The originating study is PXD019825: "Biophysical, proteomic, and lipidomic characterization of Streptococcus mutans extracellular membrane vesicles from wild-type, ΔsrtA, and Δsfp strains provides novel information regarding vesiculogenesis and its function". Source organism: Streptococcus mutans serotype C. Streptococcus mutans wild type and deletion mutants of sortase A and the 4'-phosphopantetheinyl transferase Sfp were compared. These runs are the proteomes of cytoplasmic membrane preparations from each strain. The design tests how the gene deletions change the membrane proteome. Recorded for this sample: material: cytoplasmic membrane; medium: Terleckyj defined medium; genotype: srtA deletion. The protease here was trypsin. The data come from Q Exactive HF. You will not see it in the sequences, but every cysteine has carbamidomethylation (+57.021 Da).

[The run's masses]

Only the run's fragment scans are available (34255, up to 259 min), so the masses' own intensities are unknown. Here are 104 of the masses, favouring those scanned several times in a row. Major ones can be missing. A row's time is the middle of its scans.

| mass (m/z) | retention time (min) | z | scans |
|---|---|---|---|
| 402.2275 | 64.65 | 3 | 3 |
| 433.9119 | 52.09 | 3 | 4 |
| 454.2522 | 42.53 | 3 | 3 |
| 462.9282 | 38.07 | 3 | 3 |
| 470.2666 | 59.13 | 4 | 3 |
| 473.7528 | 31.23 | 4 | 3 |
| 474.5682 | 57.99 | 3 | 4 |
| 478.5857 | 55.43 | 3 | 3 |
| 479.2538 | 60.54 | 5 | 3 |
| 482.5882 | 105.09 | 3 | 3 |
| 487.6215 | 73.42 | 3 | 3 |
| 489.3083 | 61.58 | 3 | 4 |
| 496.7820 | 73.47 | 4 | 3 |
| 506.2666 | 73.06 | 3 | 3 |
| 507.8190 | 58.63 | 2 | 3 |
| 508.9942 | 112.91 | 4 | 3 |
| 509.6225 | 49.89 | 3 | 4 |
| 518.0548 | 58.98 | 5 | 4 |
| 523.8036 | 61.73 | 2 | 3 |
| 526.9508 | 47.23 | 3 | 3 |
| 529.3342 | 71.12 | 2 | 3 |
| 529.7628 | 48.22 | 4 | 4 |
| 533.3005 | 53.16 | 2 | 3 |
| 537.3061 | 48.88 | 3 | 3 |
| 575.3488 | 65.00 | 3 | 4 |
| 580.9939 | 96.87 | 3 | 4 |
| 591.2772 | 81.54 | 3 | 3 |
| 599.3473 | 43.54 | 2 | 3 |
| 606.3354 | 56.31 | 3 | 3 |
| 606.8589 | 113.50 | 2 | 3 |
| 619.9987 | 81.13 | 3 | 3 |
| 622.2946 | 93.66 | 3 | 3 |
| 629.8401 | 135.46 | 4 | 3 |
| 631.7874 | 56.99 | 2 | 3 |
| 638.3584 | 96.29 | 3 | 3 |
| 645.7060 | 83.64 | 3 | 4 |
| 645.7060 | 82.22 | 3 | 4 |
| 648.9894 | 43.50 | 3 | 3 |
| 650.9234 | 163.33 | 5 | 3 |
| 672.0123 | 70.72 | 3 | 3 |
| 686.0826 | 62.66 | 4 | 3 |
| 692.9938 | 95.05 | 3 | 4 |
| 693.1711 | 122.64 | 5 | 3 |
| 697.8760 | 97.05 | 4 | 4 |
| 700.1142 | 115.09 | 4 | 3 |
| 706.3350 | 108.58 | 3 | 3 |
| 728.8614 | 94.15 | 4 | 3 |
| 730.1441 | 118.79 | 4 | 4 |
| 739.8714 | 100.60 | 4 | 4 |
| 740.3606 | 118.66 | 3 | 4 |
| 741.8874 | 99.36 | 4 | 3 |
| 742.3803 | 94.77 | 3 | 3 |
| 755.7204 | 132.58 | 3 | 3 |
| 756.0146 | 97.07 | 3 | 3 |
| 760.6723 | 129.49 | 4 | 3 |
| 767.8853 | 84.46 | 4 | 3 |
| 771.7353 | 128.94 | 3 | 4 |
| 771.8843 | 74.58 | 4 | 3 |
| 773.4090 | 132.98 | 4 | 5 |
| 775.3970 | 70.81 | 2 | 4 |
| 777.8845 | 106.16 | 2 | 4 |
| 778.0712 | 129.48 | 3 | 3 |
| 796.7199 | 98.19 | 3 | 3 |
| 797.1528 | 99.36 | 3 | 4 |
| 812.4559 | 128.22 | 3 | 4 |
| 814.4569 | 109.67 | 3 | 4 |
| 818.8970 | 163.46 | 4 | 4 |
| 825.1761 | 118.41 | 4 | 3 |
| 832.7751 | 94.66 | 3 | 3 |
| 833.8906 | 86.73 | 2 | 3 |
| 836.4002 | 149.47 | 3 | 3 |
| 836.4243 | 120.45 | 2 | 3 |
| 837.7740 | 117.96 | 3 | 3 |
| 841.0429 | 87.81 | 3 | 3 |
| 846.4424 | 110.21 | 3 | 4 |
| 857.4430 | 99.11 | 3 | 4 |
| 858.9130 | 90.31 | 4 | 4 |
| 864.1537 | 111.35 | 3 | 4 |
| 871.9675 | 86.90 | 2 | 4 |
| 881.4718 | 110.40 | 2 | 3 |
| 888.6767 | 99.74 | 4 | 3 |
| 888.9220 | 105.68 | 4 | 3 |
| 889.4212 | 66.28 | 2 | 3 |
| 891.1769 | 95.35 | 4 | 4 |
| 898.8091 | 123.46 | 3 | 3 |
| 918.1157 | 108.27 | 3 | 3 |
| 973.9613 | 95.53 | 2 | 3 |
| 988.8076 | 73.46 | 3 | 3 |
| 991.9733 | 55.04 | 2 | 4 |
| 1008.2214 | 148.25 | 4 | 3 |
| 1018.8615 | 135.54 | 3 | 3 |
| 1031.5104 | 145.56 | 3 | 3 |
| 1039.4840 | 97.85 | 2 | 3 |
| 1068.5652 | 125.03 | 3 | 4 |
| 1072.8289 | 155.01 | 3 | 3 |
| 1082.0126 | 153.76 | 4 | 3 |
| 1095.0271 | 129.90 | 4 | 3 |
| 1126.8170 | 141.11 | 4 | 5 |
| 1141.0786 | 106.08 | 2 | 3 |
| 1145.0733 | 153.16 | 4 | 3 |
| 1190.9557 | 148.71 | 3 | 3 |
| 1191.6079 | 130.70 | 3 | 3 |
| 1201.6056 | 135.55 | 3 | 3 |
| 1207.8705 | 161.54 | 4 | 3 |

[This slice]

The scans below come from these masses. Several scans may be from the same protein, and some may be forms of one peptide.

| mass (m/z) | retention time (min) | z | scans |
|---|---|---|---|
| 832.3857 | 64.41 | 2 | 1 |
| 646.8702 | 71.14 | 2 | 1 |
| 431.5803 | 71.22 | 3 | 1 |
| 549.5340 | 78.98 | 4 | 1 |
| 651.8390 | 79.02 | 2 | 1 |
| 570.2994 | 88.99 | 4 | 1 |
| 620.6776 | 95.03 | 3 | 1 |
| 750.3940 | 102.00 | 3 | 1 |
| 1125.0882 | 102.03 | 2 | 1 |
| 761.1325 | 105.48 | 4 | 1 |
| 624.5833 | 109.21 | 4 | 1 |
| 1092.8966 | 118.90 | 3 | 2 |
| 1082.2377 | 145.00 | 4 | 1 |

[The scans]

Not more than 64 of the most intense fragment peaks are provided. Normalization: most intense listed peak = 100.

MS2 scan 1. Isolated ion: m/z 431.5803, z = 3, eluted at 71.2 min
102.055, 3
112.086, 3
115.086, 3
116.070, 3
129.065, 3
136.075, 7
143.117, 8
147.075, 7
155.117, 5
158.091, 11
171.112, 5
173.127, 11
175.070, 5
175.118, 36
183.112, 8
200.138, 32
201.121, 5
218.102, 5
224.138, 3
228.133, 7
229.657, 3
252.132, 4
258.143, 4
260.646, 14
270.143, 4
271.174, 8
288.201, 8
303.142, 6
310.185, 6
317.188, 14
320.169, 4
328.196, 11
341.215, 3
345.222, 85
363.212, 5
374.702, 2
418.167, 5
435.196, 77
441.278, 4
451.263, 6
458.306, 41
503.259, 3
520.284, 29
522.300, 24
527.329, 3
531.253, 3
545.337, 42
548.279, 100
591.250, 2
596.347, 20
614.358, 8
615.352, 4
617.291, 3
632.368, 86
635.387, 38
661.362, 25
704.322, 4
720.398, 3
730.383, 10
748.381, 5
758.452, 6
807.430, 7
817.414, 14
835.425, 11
Potential peptides:
1) YRDLISSLGLR | firm, 99%
Protein: Small ribosomal subunit protein uS15 (rpsO, Q8DWB3)
Assignments: Imm-R-NH3 = 112.086; Imm-Y = 136.075; internal-LG-CO = 143.117; internal-SS-CO = 147.075; y1-NH3 = 158.091; internal-LG = 171.112; internal-IS-CO = 173.127; internal-SS = 175.070; y1 = 175.118; internal-IS-H2O = 183.112; internal-IS = 201.121; b3++ = 218.102; y4++ = 229.657; internal-SLG = 258.143; y2-NH3 = 271.174; y2 = 288.201; b2-NH3 = 303.142; b2 = 320.169; y3-NH3 = 328.196; y3 = 345.222; b6++ = 374.702; b3-NH3 = 418.167; b3 = 435.196; y4-NH3 = 441.278; y4 = 458.306; a4 = 520.284; y5-H2O = 527.329; b4-NH3 = 531.253; y5 = 545.337; b4 = 548.279; y6-H2O = 614.358; y6 = 632.368; b5 = 661.362; b6-H2O = 730.383; a7 = 807.430; b7-H2O = 817.414; b7 = 835.425
Further peaks fit a co-eluting peptide: NLLAYLR/2 at m/z 431.76, with b2 = 228.133; b3 = 341.215; y3 = 451.263; y4 = 522.300; y5 = 635.387

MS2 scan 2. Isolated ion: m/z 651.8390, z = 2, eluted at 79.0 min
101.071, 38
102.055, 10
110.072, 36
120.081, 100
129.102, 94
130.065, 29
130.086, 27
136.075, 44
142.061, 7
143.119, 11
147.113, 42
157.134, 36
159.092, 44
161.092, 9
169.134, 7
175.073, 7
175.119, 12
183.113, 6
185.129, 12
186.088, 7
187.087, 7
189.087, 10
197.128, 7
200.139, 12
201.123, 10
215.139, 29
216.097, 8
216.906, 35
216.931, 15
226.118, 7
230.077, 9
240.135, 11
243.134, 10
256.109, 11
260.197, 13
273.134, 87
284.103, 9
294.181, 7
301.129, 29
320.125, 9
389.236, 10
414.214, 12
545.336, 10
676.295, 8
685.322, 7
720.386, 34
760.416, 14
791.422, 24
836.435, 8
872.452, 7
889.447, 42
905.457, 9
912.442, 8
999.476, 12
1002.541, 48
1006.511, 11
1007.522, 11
Potential peptides:
1) NWLENSGLELK | firm, 99%
Protein: Arsenate reductase family protein (IGS65_000510, A0AAX1K2Y7)
Assignments: Imm-E = 102.055; y1-H2O = 129.102; y1-NH3 = 130.086; y1 = 147.113; Imm-W = 159.092; y2 = 260.197; a2 = 273.134; b2-NH3 = 284.103; b2 = 301.129; y3 = 389.236; b3 = 414.214; y7 = 760.416; y8 = 889.447; y9 = 1002.541

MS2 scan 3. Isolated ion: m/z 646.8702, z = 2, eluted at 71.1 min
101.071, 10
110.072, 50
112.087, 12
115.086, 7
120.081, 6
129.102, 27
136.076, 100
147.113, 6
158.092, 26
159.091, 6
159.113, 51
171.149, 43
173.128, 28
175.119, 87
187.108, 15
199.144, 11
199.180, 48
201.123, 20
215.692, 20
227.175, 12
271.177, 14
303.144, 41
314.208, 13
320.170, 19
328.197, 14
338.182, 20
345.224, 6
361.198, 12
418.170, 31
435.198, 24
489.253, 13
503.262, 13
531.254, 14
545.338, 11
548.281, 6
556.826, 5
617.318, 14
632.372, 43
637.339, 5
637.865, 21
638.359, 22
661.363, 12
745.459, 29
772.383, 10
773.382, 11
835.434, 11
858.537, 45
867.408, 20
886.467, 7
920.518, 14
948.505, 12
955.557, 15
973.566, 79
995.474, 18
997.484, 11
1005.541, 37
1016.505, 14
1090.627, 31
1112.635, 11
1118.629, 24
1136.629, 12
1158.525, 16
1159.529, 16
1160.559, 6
The same neutral mass as scan 1, at another charge and at about the same time. The peaks in common include scan 1's b3, b4, b5, b7, y1, y3, y5 and y6.
Potential peptides:
1) YRDLISSLGLR | firm, 99%
Protein: Small ribosomal subunit protein uS15 (rpsO, Q8DWB3)
Assignments: Imm-R-NH3 = 112.087; Imm-Y = 136.076; y1-NH3 = 158.092; internal-IS-CO = 173.128; y1 = 175.119; internal-LI-CO = 199.180; internal-IS = 201.123; internal-LI = 227.175; y2-NH3 = 271.177; b2-NH3 = 303.144; internal-LIS = 314.208; b2 = 320.170; y3-NH3 = 328.197; y3 = 345.224; b3-NH3 = 418.170; b3 = 435.198; b9++ = 503.262; b4-NH3 = 531.254; y5 = 545.338; b4 = 548.281; y10-NH3++ = 556.826; y6 = 632.372; precursor-H2O++ = 637.865; precursor-NH3++ = 638.359; b5 = 661.363; y7 = 745.459; b7 = 835.434; y8 = 858.537; a8 = 920.518; b8 = 948.505; y9-H2O = 955.557; y9 = 973.566; b9 = 1005.541; a10 = 1090.627; y10-NH3 = 1112.635; b10 = 1118.629

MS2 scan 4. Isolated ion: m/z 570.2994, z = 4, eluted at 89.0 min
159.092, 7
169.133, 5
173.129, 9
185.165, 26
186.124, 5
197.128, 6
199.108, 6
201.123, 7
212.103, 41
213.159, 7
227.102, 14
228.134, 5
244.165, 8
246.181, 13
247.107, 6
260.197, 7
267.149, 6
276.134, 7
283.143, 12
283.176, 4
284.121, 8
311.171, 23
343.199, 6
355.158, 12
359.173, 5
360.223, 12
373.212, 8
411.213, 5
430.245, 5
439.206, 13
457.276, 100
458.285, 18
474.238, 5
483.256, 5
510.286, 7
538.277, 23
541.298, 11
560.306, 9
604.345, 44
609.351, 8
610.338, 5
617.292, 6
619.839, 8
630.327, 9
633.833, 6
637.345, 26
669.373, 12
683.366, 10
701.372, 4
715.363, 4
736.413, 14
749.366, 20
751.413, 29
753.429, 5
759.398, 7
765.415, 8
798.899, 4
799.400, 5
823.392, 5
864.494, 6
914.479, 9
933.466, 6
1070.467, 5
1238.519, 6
Potential peptides:
1) MIENLFELVKYHEGQIASR with an M+1 precursor | speculative, 35%
2) another sequence or form | fair, 65%
Protein: Acetate kinase (IGS65_001835, A0AAX1K3G2), if the peptide is right
Assignments: b12++ = 759.398; y13++ = 765.415

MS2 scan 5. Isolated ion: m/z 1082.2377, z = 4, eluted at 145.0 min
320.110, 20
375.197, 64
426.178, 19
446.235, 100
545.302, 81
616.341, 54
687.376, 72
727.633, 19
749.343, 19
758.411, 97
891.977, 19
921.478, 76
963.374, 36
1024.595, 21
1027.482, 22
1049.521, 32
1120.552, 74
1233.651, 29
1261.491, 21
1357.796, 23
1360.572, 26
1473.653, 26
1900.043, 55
Potential peptides:
1) GYTPEHYDPSNVLTESFGQFDNYTAMQLAQYAAAVANGGK | good, 90%
Protein: Penicillin-binding protein 2b (pbp2b, Q8DVA0)
Assignments: y4 = 375.197; y5 = 446.235; y6 = 545.302; y7 = 616.341; y8 = 687.376; y9 = 758.411; y10 = 921.478; b8 = 963.374; y11 = 1049.521; y12 = 1120.552; y13 = 1233.651; b11 = 1261.491; b12 = 1360.572; b13 = 1473.653

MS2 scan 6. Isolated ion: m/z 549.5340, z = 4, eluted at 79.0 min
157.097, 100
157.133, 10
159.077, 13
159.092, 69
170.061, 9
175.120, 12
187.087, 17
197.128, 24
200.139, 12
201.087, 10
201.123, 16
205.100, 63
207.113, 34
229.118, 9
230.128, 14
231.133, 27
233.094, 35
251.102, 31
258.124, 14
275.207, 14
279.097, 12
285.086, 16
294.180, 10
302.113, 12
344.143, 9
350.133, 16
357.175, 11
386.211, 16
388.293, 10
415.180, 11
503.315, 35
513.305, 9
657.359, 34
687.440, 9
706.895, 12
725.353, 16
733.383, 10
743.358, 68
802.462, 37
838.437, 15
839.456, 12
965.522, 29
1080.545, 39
Potential peptides:
1) AKAELDDLAWDYDAIDIKK with an M+2 precursor | firm, 99%
Protein: Arsenate reductase family protein (IGS65_000510, A0AAX1K2Y7)
Assignments: Imm-W = 159.092; b2 = 200.139; y2 = 275.207; internal-LDD = 344.143; internal-YDA = 350.133; y3 = 388.293; internal-DDLA = 415.180; y4 = 503.315; b5 = 513.305; y6 = 687.440; b7-H2O = 725.353; b7 = 743.358; y7 = 802.462; b8-H2O = 838.437; y8 = 965.522; y9 = 1080.545

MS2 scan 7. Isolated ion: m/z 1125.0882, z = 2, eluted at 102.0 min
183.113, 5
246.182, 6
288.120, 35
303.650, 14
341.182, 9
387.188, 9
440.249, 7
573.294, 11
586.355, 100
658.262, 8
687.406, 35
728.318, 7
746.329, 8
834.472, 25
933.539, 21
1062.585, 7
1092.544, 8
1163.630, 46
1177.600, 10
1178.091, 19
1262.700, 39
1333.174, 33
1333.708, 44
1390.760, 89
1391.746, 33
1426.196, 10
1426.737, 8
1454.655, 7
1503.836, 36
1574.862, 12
Potential peptides:
1) TGEVSSNALGAVTEVFTPGSVVK | firm, 99%
Protein: Penicillin-binding protein 2b (pbp2b, Q8DVA0)
Assignments: y2 = 246.182; b3 = 288.120; internal-PGSV = 341.182; b4 = 387.188; internal-PGSVV = 440.249; y6 = 586.355; b7-NH3 = 658.262; y7 = 687.406; b8-H2O = 728.318; b8 = 746.329; y8 = 834.472; y9 = 933.539; y10 = 1062.585; y11 = 1163.630; y12 = 1262.700; y14 = 1390.760; y15 = 1503.836

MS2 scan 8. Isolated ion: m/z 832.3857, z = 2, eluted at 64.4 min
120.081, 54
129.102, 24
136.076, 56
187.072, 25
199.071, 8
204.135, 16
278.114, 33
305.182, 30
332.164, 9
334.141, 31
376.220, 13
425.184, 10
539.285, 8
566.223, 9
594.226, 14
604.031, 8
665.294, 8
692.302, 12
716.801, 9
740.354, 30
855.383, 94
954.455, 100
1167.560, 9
Potential peptides:
1) EGFYNVVN(deam)GGSYATGK | firm, 99%
Protein: Penicillin-binding protein 2b (pbp2b, Q8DVA0)
Assignments: Imm-F = 120.081; y1-H2O = 129.102; Imm-Y = 136.076; b2 = 187.072; y2 = 204.135; internal-YN = 278.114; y3 = 305.182; b3 = 334.141; y4 = 376.220; internal-FYN = 425.184; y5 = 539.285; b5-NH3 = 594.226; b6-H2O = 692.302; y8 = 740.354; y9 = 855.383; y10 = 954.455; y12 = 1167.560

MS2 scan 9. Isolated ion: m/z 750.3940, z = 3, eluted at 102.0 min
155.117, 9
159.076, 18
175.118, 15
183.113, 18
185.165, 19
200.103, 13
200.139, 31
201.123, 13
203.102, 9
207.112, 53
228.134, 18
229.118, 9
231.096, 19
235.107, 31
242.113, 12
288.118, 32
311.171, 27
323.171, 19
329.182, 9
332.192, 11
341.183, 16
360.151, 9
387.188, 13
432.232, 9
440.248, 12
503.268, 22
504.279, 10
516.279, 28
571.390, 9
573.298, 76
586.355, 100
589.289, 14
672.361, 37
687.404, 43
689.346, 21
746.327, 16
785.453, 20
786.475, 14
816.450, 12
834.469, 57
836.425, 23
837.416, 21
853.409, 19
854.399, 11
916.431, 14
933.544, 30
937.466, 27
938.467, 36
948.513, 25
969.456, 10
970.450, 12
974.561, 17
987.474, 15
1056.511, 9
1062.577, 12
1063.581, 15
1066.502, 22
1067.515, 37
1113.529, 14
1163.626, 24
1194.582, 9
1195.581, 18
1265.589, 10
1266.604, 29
Same neutral mass as scan 7, in a different charge state and at about the same time. Recurring here: that scan's b4, b8, y6, y7, y8, y9, y10 and y11.
Potential peptides:
1) TGEVSSNALGAVTEVFTPGSVVK | firm, 99%
Protein: Penicillin-binding protein 2b (pbp2b, Q8DVA0)
Assignments: b2 = 159.076; internal-PGS = 242.113; b3 = 288.118; internal-PGSV = 341.183; internal-SSNA = 360.151; b4 = 387.188; internal-PGSVV = 440.248; y6 = 586.355; y7 = 687.404; b8 = 746.327; y8-H2O = 816.450; y8 = 834.469; b10 = 916.431; y9 = 933.544; b11-H2O = 969.456; b11-NH3 = 970.450; b11 = 987.474; y10 = 1062.577; y10 M+1 = 1063.581; y11 = 1163.626
Further peaks fit a co-eluting peptide: NITISVNQGEFVYLVGPSGAGK/3 at m/z 750.73, with b2 = 228.134; b3 = 329.182; y4 = 332.192; y6 = 516.279; y7 = 573.298; y9 = 785.453; y10 = 948.513

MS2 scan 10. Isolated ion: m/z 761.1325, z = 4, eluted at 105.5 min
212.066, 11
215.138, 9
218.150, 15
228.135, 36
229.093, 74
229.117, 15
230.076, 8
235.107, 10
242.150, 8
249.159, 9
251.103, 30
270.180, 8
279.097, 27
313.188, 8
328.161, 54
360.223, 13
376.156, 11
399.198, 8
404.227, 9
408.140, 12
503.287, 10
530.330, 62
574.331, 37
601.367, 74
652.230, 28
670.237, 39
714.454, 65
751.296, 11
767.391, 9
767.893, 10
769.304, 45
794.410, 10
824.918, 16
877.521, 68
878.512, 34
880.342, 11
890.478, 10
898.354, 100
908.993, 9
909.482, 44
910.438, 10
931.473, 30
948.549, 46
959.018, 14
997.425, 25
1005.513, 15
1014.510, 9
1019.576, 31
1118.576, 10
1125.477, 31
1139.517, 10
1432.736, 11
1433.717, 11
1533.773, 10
Potential peptides:
1) HDGDTGSVEVQVAVLTWEIN(deam)HLNEHIK | fair, 65%
2) HDGDTGSVEVQVAVLTWEINHLN(deam)EHIK | speculative, 20%
3) another sequence or form | speculative, 15%
Too few site-determining ions to place the modification firmly.
Protein: Small ribosomal subunit protein uS15 (rpsO, Q8DWB3)
Assignments under the best match: internal-VAV = 270.180; b8-H2O++ = 376.156; b7-H2O = 652.230; b7 = 670.237; b8-H2O = 751.296; y12++ = 767.893; b8 = 769.304; b9-H2O = 880.342; y7 = 890.478; b9 = 898.354; y15++ = 909.482; y16++ = 959.018; b10 = 997.425; y8 = 1005.513; precursor+++ = 1014.510; y9 = 1118.576; b11 = 1125.477; y11 = 1433.717

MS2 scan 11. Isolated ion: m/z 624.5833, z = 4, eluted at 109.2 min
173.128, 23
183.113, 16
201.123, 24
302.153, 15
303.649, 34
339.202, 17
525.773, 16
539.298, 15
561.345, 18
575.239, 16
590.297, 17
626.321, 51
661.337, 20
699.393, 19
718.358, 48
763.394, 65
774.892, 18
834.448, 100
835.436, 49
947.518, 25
Potential peptides:
1) DKLHQLSLDEAANLLASDGMLIK | good, 90%
Protein: Arsenate reductase family protein (IGS65_000510, A0AAX1K2Y7)
Assignments: internal-LS-CO = 173.128; internal-LS-H2O = 183.113; internal-LS = 201.123; internal-GML = 302.153; b3-H2O = 339.202; b9++ = 525.773; y5 = 561.345; b10++ = 590.297; b12++ = 661.337; b13++ = 718.358; y7 = 763.394; b14++ = 774.892; y8 = 834.448; y9 = 947.518

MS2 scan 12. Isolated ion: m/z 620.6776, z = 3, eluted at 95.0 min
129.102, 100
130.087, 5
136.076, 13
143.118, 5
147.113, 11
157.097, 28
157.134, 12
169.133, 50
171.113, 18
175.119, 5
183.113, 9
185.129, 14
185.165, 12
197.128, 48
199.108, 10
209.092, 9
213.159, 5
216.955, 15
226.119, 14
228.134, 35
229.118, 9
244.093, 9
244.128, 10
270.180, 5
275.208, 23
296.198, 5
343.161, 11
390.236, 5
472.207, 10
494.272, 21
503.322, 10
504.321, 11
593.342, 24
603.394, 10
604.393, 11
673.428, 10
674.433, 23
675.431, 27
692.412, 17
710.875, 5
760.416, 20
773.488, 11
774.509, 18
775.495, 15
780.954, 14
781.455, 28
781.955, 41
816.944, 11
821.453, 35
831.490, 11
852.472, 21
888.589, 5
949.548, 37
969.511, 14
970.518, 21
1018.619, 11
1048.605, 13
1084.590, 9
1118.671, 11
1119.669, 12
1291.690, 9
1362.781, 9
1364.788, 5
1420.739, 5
Potential peptides:
1) GVALVENEVKEVVAFTR | firm, 99%
Protein: Penicillin-binding protein 2b (pbp2b, Q8DVA0)
Assignments: a2 = 129.102; b2 = 157.097; y1 = 175.119; b3 = 228.134; internal-VVA = 270.180; internal-VEN = 343.161; internal-VENE = 472.207; y4 = 494.272; y5 = 593.342; y6 = 692.412; y12++ = 710.875; y13++ = 760.416; y14++ = 816.944; y7 = 821.453; y15++ = 852.472; y8 = 949.548; y9 = 1048.605; y11 = 1291.690; y12 = 1420.739

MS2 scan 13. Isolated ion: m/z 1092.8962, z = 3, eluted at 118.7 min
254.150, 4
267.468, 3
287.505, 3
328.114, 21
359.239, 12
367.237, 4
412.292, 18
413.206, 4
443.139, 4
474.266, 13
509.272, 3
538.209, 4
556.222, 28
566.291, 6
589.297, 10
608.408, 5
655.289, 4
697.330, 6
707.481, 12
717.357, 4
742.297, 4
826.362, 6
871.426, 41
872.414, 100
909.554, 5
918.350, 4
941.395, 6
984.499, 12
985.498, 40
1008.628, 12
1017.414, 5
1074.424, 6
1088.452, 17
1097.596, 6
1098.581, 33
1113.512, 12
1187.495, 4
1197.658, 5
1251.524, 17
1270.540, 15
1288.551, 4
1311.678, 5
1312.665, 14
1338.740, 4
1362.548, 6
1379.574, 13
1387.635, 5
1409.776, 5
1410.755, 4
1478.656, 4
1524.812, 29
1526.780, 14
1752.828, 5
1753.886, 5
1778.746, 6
Potential peptides: unidentified

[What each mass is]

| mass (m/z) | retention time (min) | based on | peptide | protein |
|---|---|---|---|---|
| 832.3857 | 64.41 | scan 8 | EGFYNVVN(deam)GGSYATGK | pbp2b |
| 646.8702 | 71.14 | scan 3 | YRDLISSLGLR | rpsO |
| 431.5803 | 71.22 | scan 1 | YRDLISSLGLR | rpsO |
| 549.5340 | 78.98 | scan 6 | AKAELDDLAWDYDAIDIKK with an M+2 precursor | Arsenate reductase family protein (A0AAX1K2Y7) |
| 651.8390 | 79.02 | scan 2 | NWLENSGLELK | Arsenate reductase family protein (A0AAX1K2Y7) |
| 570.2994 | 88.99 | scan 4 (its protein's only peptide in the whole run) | MIENLFELVKYHEGQIASR with an M+1 precursor (only a guess) | Acetate kinase (A0AAX1K3G2), if the peptide is right (rests on one peptide) |
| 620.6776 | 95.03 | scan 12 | GVALVENEVKEVVAFTR | pbp2b |
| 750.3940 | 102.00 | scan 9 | TGEVSSNALGAVTEVFTPGSVVK | pbp2b |
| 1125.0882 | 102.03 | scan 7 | TGEVSSNALGAVTEVFTPGSVVK | pbp2b |
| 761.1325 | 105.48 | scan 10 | HDGDTGSVEVQVAVLTWEIN(deam)HLNEHIK (site uncertain) | rpsO |
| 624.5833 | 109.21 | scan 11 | DKLHQLSLDEAANLLASDGMLIK | Arsenate reductase family protein (A0AAX1K2Y7) |
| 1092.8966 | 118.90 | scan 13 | unassigned | - |
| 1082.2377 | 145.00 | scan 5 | GYTPEHYDPSNVLTESFGQFDNYTAMQLAQYAAAVANGGK | pbp2b |

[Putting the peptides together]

- Scans 1, 3 and 10: 2 peptides of Small ribosomal subunit protein uS15 (rpsO, Q8DWB3). These scans cover residues 18-44 and 78-88 of its 89 residues.
- Scans 2, 6 and 11: 3 peptides of Arsenate reductase family protein (IGS65_000510, A0AAX1K2Y7). These scans cover residues 16-34, 44-54 and 71-93 of its 117 residues.
- Scans 5, 7, 8, 9 and 12: 4 peptides of Penicillin-binding protein 2b (pbp2b, Q8DVA0). These scans cover residues 78-94, 377-399, 509-548 and 594-609 of its 692 residues.